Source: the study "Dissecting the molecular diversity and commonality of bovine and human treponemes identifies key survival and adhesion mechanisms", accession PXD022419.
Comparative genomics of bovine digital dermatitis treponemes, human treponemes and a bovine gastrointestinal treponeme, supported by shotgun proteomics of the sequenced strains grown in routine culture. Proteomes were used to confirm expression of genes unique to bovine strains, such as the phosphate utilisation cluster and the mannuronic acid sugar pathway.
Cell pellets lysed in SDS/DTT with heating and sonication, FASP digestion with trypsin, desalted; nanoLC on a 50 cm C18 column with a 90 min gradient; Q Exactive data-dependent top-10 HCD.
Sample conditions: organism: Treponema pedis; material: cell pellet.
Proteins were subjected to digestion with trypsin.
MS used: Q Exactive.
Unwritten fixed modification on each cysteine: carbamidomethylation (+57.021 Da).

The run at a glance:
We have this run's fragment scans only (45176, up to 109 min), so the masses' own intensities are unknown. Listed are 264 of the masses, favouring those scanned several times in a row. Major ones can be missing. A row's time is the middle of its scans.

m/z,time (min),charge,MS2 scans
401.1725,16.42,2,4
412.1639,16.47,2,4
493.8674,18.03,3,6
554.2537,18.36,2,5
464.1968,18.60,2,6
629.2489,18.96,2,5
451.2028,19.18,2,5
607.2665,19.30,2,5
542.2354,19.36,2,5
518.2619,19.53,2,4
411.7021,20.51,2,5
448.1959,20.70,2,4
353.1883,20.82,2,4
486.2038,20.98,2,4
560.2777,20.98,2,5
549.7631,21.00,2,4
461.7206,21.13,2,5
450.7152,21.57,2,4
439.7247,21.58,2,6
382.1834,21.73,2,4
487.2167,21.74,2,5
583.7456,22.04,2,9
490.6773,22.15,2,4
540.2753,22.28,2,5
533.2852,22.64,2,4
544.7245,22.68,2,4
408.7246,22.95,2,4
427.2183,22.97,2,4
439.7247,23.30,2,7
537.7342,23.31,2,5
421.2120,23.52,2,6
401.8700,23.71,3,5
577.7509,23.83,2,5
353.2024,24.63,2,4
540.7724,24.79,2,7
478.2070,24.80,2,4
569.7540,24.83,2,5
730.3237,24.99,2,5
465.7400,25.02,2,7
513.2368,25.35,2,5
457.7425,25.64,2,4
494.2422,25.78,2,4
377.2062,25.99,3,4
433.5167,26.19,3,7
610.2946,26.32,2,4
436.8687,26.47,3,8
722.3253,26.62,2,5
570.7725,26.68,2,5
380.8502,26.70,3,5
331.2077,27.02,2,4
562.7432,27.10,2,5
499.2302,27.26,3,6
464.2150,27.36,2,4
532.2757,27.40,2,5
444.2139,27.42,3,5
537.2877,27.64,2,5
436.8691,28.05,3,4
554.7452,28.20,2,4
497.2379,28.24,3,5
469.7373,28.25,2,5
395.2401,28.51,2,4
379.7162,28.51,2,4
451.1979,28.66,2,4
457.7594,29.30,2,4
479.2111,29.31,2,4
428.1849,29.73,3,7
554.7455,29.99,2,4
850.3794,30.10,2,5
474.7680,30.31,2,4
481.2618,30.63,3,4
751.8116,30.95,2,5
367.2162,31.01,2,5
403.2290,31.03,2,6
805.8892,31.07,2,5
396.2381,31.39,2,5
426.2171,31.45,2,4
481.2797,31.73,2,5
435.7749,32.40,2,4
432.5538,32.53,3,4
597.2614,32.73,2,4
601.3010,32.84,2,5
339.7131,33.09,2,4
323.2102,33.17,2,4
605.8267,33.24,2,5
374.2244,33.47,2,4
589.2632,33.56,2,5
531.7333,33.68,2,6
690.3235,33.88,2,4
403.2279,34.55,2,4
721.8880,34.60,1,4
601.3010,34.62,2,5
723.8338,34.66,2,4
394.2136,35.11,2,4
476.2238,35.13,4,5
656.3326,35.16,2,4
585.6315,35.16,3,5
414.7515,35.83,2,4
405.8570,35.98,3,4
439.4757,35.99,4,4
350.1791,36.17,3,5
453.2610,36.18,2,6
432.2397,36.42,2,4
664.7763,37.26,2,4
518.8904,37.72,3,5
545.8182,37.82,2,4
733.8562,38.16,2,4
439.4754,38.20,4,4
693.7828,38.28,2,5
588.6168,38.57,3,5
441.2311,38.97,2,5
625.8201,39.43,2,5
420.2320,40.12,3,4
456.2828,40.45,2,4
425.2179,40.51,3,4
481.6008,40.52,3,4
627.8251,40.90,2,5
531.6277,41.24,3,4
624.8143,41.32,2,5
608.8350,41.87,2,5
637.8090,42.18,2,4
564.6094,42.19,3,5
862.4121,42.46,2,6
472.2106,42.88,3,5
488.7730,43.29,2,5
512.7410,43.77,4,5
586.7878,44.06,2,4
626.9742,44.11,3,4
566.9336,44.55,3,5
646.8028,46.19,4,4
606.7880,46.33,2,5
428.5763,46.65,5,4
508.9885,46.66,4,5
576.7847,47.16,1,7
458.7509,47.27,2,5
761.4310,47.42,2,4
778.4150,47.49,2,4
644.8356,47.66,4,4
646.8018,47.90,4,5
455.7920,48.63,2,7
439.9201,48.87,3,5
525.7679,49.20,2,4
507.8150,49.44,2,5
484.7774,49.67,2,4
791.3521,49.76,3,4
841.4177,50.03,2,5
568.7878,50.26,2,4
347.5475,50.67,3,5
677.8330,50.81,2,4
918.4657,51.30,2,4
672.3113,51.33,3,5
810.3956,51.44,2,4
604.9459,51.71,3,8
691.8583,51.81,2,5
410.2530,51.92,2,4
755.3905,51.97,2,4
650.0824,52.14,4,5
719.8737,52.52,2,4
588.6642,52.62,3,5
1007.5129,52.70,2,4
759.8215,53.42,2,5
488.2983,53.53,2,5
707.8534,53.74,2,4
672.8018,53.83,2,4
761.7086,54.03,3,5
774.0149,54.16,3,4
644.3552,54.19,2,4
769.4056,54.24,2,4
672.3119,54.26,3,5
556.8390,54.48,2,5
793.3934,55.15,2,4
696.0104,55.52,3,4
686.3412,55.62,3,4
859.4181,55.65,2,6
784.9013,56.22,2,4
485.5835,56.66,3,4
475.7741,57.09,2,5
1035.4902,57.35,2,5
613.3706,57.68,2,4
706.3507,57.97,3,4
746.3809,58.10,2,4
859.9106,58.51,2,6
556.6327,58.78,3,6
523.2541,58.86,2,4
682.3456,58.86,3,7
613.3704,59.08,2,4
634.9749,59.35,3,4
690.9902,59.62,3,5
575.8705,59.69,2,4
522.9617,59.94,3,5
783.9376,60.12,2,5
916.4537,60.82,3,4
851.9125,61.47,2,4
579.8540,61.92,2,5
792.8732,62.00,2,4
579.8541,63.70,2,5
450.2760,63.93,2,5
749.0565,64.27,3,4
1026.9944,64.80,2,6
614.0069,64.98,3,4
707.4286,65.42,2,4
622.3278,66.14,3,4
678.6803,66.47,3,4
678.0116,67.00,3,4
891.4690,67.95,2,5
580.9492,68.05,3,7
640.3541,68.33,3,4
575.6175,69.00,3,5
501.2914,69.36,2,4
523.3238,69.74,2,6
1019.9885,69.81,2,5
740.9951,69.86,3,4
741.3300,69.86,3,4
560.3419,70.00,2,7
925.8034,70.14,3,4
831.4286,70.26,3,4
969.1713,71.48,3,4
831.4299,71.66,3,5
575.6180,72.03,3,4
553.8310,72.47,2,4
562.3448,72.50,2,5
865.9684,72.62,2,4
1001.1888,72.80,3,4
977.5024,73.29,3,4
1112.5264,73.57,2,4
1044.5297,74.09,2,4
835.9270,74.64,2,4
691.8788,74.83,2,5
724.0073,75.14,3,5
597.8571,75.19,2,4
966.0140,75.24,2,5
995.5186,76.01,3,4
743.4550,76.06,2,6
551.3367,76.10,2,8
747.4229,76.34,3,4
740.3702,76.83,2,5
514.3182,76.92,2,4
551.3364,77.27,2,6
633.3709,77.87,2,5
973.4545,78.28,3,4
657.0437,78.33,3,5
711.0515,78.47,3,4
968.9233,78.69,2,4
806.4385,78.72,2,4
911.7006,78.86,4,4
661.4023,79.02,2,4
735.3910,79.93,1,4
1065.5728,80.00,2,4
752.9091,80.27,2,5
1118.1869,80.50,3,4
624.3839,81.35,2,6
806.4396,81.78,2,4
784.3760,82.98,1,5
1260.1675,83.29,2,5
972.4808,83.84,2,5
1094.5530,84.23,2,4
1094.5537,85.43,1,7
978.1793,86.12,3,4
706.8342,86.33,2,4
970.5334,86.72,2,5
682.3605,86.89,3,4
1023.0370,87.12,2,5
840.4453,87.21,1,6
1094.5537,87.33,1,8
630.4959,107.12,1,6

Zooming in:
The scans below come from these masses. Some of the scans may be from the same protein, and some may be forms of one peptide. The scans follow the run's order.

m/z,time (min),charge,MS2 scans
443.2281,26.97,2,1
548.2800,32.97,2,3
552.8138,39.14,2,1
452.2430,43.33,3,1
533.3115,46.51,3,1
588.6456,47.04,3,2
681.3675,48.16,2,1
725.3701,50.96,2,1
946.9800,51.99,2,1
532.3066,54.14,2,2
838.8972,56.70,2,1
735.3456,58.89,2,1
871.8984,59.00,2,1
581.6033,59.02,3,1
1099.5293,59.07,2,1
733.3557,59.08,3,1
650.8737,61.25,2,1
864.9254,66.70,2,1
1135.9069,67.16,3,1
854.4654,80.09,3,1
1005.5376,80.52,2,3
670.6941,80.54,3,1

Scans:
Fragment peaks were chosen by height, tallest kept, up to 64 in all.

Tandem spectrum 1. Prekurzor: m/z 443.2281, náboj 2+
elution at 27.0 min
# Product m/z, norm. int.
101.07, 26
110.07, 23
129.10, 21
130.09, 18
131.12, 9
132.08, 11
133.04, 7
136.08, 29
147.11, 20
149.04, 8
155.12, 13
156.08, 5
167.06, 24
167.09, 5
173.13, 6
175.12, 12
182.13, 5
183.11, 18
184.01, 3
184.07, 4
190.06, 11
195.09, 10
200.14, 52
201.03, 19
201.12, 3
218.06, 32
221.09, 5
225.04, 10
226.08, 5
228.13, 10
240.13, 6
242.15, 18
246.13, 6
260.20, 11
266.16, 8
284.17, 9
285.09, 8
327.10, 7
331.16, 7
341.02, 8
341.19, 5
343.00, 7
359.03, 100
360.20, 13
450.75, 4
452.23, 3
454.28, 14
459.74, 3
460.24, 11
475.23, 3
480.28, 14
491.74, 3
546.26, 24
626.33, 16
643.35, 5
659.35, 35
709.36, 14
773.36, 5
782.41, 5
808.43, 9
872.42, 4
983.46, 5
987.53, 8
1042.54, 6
Sequences that fit:
1. NQYGYLK | highly likely
Ion assignments: 147.11 = y1 | 260.20 = y2 | 480.28 = y4 | 643.35 = y5 | 129.10 = y1-H2O | 130.09 = y1-NH3 | 626.33 = y5-NH3 | 226.08 = b2-NH3 | 136.08 = Y immonium
Probably co-isolated: NLLADNAR/2 at m/z 443.74, with 175.12 = y1 | 228.13 = b2 | 360.20 = y3 | 475.23 = y4 | 546.26 = y5 | 659.35 = y6

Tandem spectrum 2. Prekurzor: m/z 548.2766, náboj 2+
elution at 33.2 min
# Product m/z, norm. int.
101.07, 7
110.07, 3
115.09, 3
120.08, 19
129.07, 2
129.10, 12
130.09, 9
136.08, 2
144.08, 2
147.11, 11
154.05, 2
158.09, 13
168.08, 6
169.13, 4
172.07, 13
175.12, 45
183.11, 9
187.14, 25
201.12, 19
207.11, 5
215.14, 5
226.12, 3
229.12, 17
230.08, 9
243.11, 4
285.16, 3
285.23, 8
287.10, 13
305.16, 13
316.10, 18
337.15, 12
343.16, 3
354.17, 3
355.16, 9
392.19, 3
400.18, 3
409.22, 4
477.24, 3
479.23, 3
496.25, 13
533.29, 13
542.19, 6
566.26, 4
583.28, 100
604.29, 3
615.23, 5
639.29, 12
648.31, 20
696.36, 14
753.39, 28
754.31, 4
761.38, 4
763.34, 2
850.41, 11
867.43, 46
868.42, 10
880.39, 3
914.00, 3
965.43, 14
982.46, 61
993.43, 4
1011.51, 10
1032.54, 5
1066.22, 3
Sequences that fit:
1. IDNGISSSFR | almost certain
Ion assignments: 175.12 = y1 | 409.22 = y3 | 496.25 = y4 | 583.28 = y5 | 696.36 = y6 | 753.39 = y7 | 867.43 = y8 | 982.46 = y9 | 229.12 = b2 | 343.16 = b3 | 400.18 = b4 | 158.09 = y1-NH3 | 305.16 = y2-NH3 | 392.19 = y3-NH3 | 479.23 = y4-NH3 | 566.26 = y5-NH3 | 850.41 = y8-NH3 | 965.43 = y9-NH3 | 201.12 = a2 | 144.08 = internal NG-CO | 172.07 = internal NG | 230.08 = internal DN | 285.16 = internal NGI | 287.10 = internal DNG | 120.08 = F immonium

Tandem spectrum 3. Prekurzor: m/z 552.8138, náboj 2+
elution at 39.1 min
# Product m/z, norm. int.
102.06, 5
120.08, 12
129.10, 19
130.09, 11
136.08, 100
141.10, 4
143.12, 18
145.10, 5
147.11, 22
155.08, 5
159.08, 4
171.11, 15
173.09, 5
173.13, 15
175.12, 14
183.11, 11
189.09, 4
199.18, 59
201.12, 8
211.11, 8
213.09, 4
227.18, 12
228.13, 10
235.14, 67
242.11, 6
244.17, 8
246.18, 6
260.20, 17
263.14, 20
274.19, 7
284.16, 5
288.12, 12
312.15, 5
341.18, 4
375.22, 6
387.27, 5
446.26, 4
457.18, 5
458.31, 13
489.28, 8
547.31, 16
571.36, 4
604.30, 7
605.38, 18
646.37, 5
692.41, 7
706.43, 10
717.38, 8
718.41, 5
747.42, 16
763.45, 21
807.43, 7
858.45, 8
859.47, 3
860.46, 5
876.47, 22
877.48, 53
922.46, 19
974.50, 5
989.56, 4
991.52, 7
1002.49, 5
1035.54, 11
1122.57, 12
Sequences that fit:
1. LNNGTFAIVR | almost certain
Ion assignments: 175.12 = y1 | 274.19 = y2 | 387.27 = y3 | 458.31 = y4 | 605.38 = y5 | 706.43 = y6 | 763.45 = y7 | 877.48 = y8 | 991.52 = y9 | 228.13 = b2 | 859.47 = y8-H2O | 860.46 = y8-NH3 | 974.50 = y9-NH3 | 211.11 = b2-NH3 | 120.08 = F immonium
Probably co-isolated: IIETVTADLK/2 at m/z 551.82, with 147.11 = y1 | 227.18 = b2 | 260.20 = y2 | 375.22 = y3 | 446.26 = y4 | 547.31 = y5 | 747.42 = y7 | 876.47 = y8

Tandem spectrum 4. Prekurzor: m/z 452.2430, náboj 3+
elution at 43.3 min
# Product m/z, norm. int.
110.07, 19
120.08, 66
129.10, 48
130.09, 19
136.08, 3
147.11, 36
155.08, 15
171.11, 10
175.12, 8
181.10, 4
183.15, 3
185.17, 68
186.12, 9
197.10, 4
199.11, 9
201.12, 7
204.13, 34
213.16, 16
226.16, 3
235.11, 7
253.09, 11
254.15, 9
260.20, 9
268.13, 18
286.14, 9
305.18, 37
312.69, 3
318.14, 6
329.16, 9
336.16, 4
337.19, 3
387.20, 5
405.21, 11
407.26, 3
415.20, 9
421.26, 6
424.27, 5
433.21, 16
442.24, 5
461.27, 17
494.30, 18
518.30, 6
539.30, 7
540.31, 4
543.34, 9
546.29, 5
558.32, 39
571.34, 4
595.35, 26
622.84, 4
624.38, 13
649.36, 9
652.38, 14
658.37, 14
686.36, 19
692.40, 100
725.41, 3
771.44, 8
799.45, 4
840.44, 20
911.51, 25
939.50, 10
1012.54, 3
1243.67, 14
Sequences that fit: unassigned
A peptide near this m/z would explain some peaks: IDGRPLFPGVTGK/3 at m/z 452.93, with 147.11 = y1 | 204.13 = y2 | 286.14 = b3 | 305.18 = y3 | 442.24 = b4 | 461.27 = y5 | 539.30 = b5 | 558.32 = y6 | 652.38 = b6 | 799.45 = b7 | 1243.67 = y12

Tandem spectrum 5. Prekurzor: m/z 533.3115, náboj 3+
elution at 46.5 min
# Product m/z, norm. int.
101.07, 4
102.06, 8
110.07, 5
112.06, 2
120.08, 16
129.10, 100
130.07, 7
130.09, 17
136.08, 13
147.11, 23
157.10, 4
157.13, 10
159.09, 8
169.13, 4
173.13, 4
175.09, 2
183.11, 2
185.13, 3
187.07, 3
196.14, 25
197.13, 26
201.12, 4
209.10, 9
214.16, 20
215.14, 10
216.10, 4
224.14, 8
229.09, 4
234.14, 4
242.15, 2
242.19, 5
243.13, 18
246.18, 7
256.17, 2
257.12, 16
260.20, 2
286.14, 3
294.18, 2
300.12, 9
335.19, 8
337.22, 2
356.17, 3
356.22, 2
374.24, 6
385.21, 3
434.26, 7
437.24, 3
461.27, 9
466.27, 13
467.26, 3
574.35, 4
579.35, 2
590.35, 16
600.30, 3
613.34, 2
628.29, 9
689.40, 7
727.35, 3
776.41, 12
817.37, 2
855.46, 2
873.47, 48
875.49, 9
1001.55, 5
Sequences that fit:
1. QILELKPSDLSGAVK | almost certain
Ion assignments: 147.11 = y1 | 246.18 = y2 | 374.24 = y4 | 461.27 = y5 | 574.35 = y6 | 776.41 = y8 | 873.47 = y9 | 437.24 = y9 2+ | 1001.55 = y10 | 242.15 = b2 | 129.10 = y1-H2O | 130.09 = y1-NH3 | 855.46 = y9-H2O | 613.34 = y12-H2O 2+ | 224.14 = b2-H2O | 337.22 = b3-H2O | 466.27 = b4-H2O | 579.35 = b5-H2O | 101.07 = a1 | 214.16 = a2 | 216.10 = internal SGA | 300.12 = internal PSD | 356.22 = internal ILE | 102.06 = E immonium

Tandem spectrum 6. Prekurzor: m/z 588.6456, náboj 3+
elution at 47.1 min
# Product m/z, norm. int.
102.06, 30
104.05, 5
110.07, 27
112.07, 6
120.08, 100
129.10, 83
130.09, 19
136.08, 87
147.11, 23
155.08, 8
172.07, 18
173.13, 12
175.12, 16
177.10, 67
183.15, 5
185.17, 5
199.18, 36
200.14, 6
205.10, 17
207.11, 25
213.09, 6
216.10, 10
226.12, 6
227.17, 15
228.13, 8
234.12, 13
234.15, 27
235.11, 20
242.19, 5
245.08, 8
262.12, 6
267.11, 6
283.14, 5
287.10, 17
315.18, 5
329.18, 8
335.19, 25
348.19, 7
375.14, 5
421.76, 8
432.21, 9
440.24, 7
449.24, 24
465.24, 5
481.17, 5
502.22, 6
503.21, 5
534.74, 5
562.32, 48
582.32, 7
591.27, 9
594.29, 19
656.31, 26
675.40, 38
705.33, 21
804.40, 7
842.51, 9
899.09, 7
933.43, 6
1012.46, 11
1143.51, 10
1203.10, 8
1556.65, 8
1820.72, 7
Sequences that fit:
1. NGDIKFDEAVILNTSK | almost certain
Ion assignments: 147.11 = y1 | 234.15 = y2 | 335.19 = y3 | 449.24 = y4 | 562.32 = y5 | 675.40 = y6 | 172.07 = b2 | 287.10 = b3 | 129.10 = y1-H2O | 130.09 = y1-NH3 | 432.21 = y4-NH3 | 329.18 = internal LNT | 102.06 = E immonium | 120.08 = F immonium

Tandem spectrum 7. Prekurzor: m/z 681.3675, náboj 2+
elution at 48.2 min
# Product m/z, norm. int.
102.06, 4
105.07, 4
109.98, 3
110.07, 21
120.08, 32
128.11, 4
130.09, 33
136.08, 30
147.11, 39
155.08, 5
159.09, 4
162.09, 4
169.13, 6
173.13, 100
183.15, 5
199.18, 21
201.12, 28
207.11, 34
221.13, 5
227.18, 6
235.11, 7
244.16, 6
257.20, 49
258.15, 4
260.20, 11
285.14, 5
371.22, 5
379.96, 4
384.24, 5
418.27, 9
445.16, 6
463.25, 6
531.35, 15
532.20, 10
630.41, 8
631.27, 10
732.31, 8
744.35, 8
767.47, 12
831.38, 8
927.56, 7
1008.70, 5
Sequences that fit:
1. SISCFHVISALK | almost certain
Ion assignments: 147.11 = y1 | 260.20 = y2 | 418.27 = y4 | 531.35 = y5 | 630.41 = y6 | 767.47 = y7 | 384.24 = y7 2+ | 201.12 = b2 | 732.31 = b6 | 831.38 = b7 | 130.09 = y1-NH3 | 173.13 = a2 | 285.14 = internal FH | 445.16 = internal CFH | 532.20 = internal SCFH | 110.07 = H immonium | 120.08 = F immonium

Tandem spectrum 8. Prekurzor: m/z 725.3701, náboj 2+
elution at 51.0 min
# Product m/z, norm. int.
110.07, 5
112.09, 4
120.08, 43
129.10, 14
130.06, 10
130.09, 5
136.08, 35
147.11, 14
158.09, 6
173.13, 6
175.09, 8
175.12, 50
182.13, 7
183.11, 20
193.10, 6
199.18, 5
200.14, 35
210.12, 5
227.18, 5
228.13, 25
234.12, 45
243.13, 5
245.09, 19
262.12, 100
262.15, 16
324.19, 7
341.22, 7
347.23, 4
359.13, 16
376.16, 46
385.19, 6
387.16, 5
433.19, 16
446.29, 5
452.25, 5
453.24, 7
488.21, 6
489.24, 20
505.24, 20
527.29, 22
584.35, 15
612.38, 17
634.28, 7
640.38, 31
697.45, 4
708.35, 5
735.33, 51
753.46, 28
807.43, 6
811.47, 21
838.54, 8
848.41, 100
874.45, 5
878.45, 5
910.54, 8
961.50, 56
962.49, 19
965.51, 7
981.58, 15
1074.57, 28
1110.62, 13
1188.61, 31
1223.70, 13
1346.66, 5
Sequences that fit:
1. NFNLILTETNDR | almost certain
Ion assignments: 175.12 = y1 | 505.24 = y4 | 634.28 = y5 | 735.33 = y6 | 848.41 = y7 | 961.50 = y8 | 1074.57 = y9 | 1188.61 = y10 | 262.12 = b2 | 376.16 = b3 | 489.24 = b4 | 158.09 = y1-NH3 | 387.16 = y3-NH3 | 488.21 = y4-NH3 | 245.09 = b2-NH3 | 359.13 = b3-NH3 | 234.12 = a2 | 199.18 = internal LI-CO | 200.14 = internal NL-CO | 227.18 = internal LI | 228.13 = internal NL | 341.22 = internal NLI | 112.09 = R-NH3 immonium | 120.08 = F immonium
Probably co-isolated: RIEQIILGYDTENNAVTVK/3 at m/z 726.06, with 147.11 = y1 | 347.23 = y3 | 446.29 = y4 | 527.29 = b4 | 640.38 = b5 | 753.46 = b6

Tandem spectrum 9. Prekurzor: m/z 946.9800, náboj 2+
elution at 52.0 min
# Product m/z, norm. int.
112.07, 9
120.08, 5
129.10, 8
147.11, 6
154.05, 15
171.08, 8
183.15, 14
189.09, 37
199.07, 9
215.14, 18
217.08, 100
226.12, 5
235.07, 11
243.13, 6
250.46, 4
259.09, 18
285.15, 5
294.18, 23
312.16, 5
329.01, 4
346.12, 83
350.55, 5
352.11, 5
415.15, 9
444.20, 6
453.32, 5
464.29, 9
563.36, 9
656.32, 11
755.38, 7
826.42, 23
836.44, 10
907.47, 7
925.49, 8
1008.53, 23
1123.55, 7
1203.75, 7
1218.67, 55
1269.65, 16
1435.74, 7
Sequences that fit:
1. SEEISEPITAGSEVAVFK | almost certain
Ion assignments: 147.11 = y1 | 294.18 = y2 | 464.29 = y4 | 563.36 = y5 | 836.44 = y8 | 907.47 = y9 | 1008.53 = y10 | 1218.67 = y12 | 217.08 = b2 | 346.12 = b3 | 129.10 = y1-H2O | 199.07 = b2-H2O | 189.09 = a2 | 215.14 = internal IT | 243.13 = internal EI | 259.09 = internal EE | 120.08 = F immonium

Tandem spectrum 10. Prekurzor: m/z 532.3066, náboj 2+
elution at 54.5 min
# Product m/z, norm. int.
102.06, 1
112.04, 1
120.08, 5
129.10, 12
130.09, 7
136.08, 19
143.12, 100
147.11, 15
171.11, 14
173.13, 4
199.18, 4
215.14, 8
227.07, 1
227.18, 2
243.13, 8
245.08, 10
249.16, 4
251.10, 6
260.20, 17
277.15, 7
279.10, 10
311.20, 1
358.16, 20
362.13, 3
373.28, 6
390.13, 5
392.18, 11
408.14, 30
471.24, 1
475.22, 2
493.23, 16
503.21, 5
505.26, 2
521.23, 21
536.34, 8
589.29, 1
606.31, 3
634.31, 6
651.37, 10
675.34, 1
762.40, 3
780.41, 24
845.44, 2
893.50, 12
Sequences that fit:
1. GIIEDYLIK | almost certain
Ion assignments: 147.11 = y1 | 260.20 = y2 | 373.28 = y3 | 536.34 = y4 | 651.37 = y5 | 780.41 = y6 | 893.50 = y7 | 171.11 = b2 | 129.10 = y1-H2O | 130.09 = y1-NH3 | 762.40 = y6-H2O | 143.12 = a2 | 199.18 = internal II-CO | 215.14 = internal IE-CO | 227.07 = internal ED-H2O | 227.18 = internal II | 243.13 = internal IE | 245.08 = internal ED | 249.16 = internal YL-CO | 251.10 = internal DY-CO | 277.15 = internal YL | 279.10 = internal DY | 358.16 = internal IED | 390.13 = internal EDY-H2O | 392.18 = internal DYL | 408.14 = internal EDY | 471.24 = internal IIED | 505.26 = internal DYLI | 521.23 = internal IEDY | 102.06 = E immonium | 136.08 = Y immonium

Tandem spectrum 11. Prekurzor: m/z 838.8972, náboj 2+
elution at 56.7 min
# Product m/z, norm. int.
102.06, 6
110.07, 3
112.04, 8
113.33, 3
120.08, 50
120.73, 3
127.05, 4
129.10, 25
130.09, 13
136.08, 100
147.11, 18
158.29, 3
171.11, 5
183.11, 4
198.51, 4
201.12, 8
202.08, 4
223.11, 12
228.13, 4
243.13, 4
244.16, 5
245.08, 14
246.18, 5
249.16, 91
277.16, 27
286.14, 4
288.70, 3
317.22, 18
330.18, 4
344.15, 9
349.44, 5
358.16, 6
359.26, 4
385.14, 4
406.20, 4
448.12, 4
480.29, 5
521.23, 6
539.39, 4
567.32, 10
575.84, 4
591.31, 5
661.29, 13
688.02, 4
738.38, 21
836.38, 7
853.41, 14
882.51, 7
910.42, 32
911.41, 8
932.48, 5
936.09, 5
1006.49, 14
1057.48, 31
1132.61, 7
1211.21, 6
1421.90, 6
Sequences that fit:
1. YIEDVFGN[Deamidated]GNSYGLK | almost certain
Ion assignments: 147.11 = y1 | 317.22 = y3 | 480.29 = y4 | 567.32 = y5 | 738.38 = y7 | 853.41 = y8 | 910.42 = y9 | 1057.48 = y10 | 277.16 = b2 | 406.20 = b3 | 521.23 = b4 | 129.10 = y1-H2O | 130.09 = y1-NH3 | 836.38 = y8-NH3 | 249.16 = a2 | 171.11 = internal GL | 202.08 = internal NS | 243.13 = internal IE | 245.08 = internal ED | 344.15 = internal EDV | 358.16 = internal IED | 102.06 = E immonium | 120.08 = F immonium | 136.08 = Y immonium

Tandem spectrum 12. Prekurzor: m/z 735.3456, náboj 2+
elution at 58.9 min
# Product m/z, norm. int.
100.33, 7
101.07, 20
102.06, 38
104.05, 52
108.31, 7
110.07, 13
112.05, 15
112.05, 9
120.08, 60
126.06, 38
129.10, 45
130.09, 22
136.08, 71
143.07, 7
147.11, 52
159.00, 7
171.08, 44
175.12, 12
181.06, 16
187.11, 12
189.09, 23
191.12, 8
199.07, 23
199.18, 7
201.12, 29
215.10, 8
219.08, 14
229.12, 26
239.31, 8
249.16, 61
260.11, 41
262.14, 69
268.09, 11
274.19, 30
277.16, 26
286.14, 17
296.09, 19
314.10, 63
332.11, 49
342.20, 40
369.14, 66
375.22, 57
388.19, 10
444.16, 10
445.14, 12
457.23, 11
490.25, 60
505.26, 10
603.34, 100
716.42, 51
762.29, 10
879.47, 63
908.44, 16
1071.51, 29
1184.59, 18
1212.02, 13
Sequences that fit:
1. ESDMQYILDLDK | almost certain
Ion assignments: 147.11 = y1 | 262.14 = y2 | 375.22 = y3 | 490.25 = y4 | 603.34 = y5 | 716.42 = y6 | 879.47 = y7 | 332.11 = b3 | 129.10 = y1-H2O | 130.09 = y1-NH3 | 199.07 = b2-H2O | 314.10 = b3-H2O | 445.14 = b4-H2O | 102.06 = a1 | 189.09 = a2 | 201.12 = internal LD-CO | 229.12 = internal LD | 249.16 = internal YI-CO | 260.11 = internal MQ | 277.16 = internal YI | 342.20 = internal ILD | 457.23 = internal LDLD | 505.26 = internal YILD | 101.07 = Q immonium | 104.05 = M immonium | 136.08 = Y immonium

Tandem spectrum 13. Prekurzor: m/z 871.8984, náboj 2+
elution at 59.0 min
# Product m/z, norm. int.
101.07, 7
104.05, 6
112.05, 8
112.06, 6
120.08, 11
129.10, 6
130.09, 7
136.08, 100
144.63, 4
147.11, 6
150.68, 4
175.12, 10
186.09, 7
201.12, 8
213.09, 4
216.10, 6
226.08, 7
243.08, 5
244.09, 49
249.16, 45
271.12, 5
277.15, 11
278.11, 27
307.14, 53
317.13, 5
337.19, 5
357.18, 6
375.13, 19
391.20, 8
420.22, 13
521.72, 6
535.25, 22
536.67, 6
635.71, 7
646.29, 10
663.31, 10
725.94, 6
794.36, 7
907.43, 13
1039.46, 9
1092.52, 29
Sequences that fit:
1. LYNEMGQLMQDICK | almost certain
Ion assignments: 147.11 = y1 | 307.14 = y2 | 420.22 = y3 | 535.25 = y4 | 663.31 = y5 | 794.36 = y6 | 907.43 = y7 | 1092.52 = y9 | 277.15 = b2 | 391.20 = b3 | 129.10 = y1-H2O | 130.09 = y1-NH3 | 646.29 = y5-NH3 | 249.16 = a2 | 186.09 = internal GQ | 216.10 = internal NE-CO | 226.08 = internal NE-H2O | 244.09 = internal NE | 278.11 = internal YN | 317.13 = internal MGQ | 357.18 = internal QDI | 375.13 = internal NEM | 101.07 = Q immonium | 104.05 = M immonium | 136.08 = Y immonium

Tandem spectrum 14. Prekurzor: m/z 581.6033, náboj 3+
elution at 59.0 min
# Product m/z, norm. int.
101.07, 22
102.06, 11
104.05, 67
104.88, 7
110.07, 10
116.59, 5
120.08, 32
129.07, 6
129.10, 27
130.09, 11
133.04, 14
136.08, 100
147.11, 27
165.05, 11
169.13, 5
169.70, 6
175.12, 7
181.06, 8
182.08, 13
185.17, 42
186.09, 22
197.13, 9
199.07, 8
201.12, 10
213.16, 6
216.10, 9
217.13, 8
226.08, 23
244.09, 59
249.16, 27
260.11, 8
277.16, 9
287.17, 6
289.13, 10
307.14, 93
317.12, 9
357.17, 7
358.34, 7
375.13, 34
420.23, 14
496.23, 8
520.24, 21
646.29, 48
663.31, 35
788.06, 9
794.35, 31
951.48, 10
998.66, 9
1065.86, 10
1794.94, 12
Same neutral mass as scan 13, at another charge and at about the same time. Recurring here: scan 13's b2, y1, y2, y3, y5 and y6.
Sequences that fit:
1. LYNEMGQLMQDICK | almost certain
Ion assignments: 147.11 = y1 | 307.14 = y2 | 420.23 = y3 | 663.31 = y5 | 794.35 = y6 | 277.16 = b2 | 520.24 = b4 | 129.10 = y1-H2O | 130.09 = y1-NH3 | 289.13 = y2-H2O | 646.29 = y5-NH3 | 249.16 = a2 | 186.09 = internal GQ | 216.10 = internal NE-CO | 226.08 = internal NE-H2O | 244.09 = internal NE | 260.11 = internal MQ | 357.17 = internal QDI | 375.13 = internal NEM | 101.07 = Q immonium | 102.06 = E immonium | 104.05 = M immonium | 133.04 = C(cam) immonium | 136.08 = Y immonium

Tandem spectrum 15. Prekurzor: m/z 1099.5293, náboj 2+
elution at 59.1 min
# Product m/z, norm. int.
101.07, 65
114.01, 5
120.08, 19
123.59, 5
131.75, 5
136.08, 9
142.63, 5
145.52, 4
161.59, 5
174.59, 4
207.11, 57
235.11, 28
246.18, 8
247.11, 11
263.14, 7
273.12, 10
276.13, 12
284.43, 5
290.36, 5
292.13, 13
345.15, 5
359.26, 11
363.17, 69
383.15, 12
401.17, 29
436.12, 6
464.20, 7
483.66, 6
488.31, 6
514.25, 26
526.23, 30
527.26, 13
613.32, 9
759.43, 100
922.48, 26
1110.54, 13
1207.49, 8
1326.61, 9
Sequences that fit:
1. SFQYVTFNTGMYPSSEIVK | almost certain
Ion assignments: 246.18 = y2 | 359.26 = y3 | 488.31 = y4 | 759.43 = y7 | 922.48 = y8 | 527.26 = y9 2+ | 1110.54 = y10 | 235.11 = b2 | 363.17 = b3 | 526.23 = b4 | 345.15 = b3-H2O | 207.11 = a2 | 263.14 = internal YV | 273.12 = internal NTG | 276.13 = internal FQ | 292.13 = internal QY | 401.17 = internal PSSE | 514.25 = internal PSSEI | 613.32 = internal PSSEIV | 101.07 = Q immonium | 120.08 = F immonium | 136.08 = Y immonium

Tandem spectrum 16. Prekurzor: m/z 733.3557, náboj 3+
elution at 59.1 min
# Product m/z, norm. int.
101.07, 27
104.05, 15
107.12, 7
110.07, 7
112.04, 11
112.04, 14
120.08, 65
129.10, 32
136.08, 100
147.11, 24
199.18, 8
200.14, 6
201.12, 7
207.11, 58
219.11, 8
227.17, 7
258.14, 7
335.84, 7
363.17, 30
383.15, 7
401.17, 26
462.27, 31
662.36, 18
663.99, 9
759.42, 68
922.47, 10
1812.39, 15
The same neutral mass as scan 15, at another charge and at about the same time. Shared peaks include scan 15's b3, y7 and y8.
Sequences that fit:
1. SFQYVTFNTGMYPSSEIVK | highly likely
Ion assignments: 147.11 = y1 | 662.36 = y6 | 759.42 = y7 | 922.47 = y8 | 363.17 = b3 | 129.10 = y1-H2O | 207.11 = a2 | 201.12 = internal VT | 401.17 = internal PSSE | 101.07 = Q immonium | 104.05 = M immonium | 120.08 = F immonium | 136.08 = Y immonium

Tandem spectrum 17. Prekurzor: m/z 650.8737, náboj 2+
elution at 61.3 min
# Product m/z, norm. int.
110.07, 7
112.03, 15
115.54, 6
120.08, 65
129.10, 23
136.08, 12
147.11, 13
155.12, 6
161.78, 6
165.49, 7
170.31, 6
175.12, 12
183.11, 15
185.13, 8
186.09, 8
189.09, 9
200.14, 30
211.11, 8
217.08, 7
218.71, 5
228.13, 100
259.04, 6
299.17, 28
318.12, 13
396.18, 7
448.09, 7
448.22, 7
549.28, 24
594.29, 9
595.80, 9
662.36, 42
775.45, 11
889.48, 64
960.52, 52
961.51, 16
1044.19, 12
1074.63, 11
Sequences that fit:
1. INIANLITLCR | almost certain
Ion assignments: 175.12 = y1 | 549.28 = y4 | 662.36 = y5 | 775.45 = y6 | 889.48 = y7 | 960.52 = y8 | 228.13 = b2 | 318.12 = y2-NH3 | 211.11 = b2-NH3 | 200.14 = a2 | 185.13 = internal IA | 186.09 = internal AN | 299.17 = internal NIA

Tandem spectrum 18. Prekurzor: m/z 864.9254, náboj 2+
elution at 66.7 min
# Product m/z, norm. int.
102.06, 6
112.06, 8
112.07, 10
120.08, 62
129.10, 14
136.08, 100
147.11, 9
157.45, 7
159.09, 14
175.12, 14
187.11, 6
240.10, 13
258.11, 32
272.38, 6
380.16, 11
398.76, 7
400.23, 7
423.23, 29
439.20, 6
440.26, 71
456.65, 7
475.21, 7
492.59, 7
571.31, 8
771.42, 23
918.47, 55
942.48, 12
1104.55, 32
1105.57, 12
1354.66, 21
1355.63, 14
Sequences that fit:
1. TSSVSYWFSLMPPAR | almost certain
Ion assignments: 175.12 = y1 | 440.26 = y4 | 571.31 = y5 | 771.42 = y7 | 918.47 = y8 | 1104.55 = y9 | 1354.66 = y11 | 423.23 = y4-NH3 | 258.11 = b3-H2O | 187.11 = internal SV | 120.08 = F immonium | 136.08 = Y immonium | 159.09 = W immonium

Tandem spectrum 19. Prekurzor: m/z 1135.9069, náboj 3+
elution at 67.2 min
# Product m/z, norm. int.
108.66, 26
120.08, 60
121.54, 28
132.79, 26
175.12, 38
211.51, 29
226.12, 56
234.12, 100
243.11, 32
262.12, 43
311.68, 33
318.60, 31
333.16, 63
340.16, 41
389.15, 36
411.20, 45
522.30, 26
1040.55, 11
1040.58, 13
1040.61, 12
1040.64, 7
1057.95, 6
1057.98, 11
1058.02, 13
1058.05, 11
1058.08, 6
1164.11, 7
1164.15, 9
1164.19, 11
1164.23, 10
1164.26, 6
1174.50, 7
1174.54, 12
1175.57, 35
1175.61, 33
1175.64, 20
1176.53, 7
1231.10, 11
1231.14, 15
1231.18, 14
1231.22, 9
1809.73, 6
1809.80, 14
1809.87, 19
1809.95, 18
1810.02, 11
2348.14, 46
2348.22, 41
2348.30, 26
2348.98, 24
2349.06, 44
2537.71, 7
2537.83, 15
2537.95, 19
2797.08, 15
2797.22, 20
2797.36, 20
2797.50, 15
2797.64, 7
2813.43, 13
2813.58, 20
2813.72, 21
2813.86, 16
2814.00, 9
Sequences that fit:
1. NFAEQQNIIPQNAQAAESFQHQLLYLSFR | highly likely
Ion assignments: 175.12 = y1 | 522.30 = y4 | 1809.95 = y15 | 1231.14 = y21 2+ | 262.12 = b2 | 333.16 = b3 | 234.12 = a2 | 340.16 = internal PQN | 411.20 = internal PQNA | 120.08 = F immonium

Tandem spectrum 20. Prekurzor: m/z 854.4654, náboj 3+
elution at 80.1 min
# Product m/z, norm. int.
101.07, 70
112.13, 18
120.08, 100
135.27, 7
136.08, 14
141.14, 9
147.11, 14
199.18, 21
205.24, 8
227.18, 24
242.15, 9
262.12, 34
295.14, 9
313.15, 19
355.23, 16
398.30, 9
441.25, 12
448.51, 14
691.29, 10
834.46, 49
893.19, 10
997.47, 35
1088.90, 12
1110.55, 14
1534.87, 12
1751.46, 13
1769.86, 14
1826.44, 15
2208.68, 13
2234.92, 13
Sequences that fit:
1. LLQPLPSQTVFNILAQNENFFK | highly likely
Ion assignments: 147.11 = y1 | 441.25 = y3 | 997.47 = y8 | 1110.55 = y9 | 227.18 = b2 | 355.23 = b3 | 199.18 = a2 | 295.14 = internal PSQ-H2O | 313.15 = internal PSQ | 101.07 = Q immonium | 120.08 = F immonium

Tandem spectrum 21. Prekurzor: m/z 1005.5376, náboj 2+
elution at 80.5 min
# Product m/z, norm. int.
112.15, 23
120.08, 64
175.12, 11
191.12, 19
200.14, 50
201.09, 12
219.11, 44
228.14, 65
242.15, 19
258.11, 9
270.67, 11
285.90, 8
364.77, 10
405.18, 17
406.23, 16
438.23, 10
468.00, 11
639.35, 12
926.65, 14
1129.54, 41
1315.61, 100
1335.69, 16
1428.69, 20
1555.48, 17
Sequences that fit:
1. NIIQLLADYGSNISGLYR | highly likely
Ion assignments: 175.12 = y1 | 1129.54 = y10 | 1315.61 = y12 | 1428.69 = y13 | 228.14 = b2 | 200.14 = a2

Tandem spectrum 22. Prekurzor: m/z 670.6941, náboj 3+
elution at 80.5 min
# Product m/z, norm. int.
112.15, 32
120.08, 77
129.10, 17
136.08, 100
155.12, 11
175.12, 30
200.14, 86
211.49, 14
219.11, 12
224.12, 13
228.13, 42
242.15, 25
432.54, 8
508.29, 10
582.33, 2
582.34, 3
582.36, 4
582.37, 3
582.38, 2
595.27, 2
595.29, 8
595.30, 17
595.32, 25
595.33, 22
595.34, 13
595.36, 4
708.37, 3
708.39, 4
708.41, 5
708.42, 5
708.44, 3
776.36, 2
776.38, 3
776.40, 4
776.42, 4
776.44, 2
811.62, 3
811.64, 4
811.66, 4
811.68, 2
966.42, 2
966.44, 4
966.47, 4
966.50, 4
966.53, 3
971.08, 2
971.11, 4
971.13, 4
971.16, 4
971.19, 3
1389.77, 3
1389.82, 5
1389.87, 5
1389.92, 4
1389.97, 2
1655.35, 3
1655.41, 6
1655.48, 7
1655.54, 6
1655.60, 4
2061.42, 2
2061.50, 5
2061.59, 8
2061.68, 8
Sequences that fit:
1. NIIQLLADYGSNISGLYR | highly likely
Ion assignments: 175.12 = y1 | 508.29 = y4 | 595.32 = y5 | 708.41 = y6 | 966.50 = y9 | 228.13 = b2 | 582.36 = b5 | 200.14 = a2 | 242.15 = internal IQ | 136.08 = Y immonium

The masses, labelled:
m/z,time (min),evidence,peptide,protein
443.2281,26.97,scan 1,NQYGYLK,Lipoprotein (S5ZVZ0)
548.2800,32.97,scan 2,IDNGISSSFR,Lipoprotein (S5ZVZ0)
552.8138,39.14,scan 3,LNNGTFAIVR,Lipoprotein (S5ZVZ0)
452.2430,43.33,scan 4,unknown,-
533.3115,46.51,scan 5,QILELKPSDLSGAVK,Lipoprotein (S5ZVZ0)
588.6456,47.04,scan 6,NGDIKFDEAVILNTSK,Lipoprotein (S5ZVZ0)
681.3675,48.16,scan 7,SISCFHVISALK,Phosphoribosyl transferase (S6A0T5)
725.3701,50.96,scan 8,NFNLILTETNDR,Flagellar protein FlbB (S5ZPG0)
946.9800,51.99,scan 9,SEEISEPITAGSEVAVFK,Lipoprotein (S5ZVZ0)
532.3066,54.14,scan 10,GIIEDYLIK,Lipoprotein (S5ZVZ0)
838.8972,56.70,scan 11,YIEDVFGN[Deamidated]GNSYGLK,Lipoprotein (S5ZVZ0)
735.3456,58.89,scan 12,ESDMQYILDLDK,Phosphoribosyl transferase (S6A0T5)
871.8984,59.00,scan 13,LYNEMGQLMQDICK,Phosphoribosyl transferase (S6A0T5)
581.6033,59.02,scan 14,LYNEMGQLMQDICK,Phosphoribosyl transferase (S6A0T5)
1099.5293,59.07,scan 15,SFQYVTFNTGMYPSSEIVK,Lipoprotein (S5ZVZ0)
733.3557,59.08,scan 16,SFQYVTFNTGMYPSSEIVK,Lipoprotein (S5ZVZ0)
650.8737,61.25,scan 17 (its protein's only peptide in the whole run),INIANLITLCR,CDP-alcohol phosphatidyltransferase (S5ZYE9) (rests on one peptide)
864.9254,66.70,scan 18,TSSVSYWFSLMPPAR,Flagellar protein FlbB (S5ZPG0)
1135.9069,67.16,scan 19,NFAEQQNIIPQNAQAAESFQHQLLYLSFR,Lipoprotein (S5ZVZ0)
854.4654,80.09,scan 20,LLQPLPSQTVFNILAQNENFFK,Lipoprotein (S5ZVZ0)
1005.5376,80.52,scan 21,NIIQLLADYGSNISGLYR,Phosphoribosyl transferase (S6A0T5)
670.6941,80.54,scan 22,NIIQLLADYGSNISGLYR,Phosphoribosyl transferase (S6A0T5)

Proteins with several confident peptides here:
- Scans 1, 2, 3, 5, 6, 9, 10, 11, 15, 16, 19 and 20: 11 peptides of Lipoprotein (TPE_2011, S5ZVZ0, Treponema pedis). These scans cover residues 50-95, 163-177, 195-213, 247-262, 291-315, 344-352, 395-416 and 423-440 of its 511 residues.
- Scans 7, 12, 13, 14, 21 and 22: 4 peptides of Phosphoribosyl transferase (TPE_1884, S6A0T5, Treponema pedis). These scans cover residues 58-71, 208-219, 261-272 and 323-340 of its 353 residues.
- Scans 8 and 18: 2 peptides of Flagellar protein FlbB (TPE_2038, S5ZPG0, Treponema pedis). These scans cover residues 119-130 and 178-192 of its 208 residues.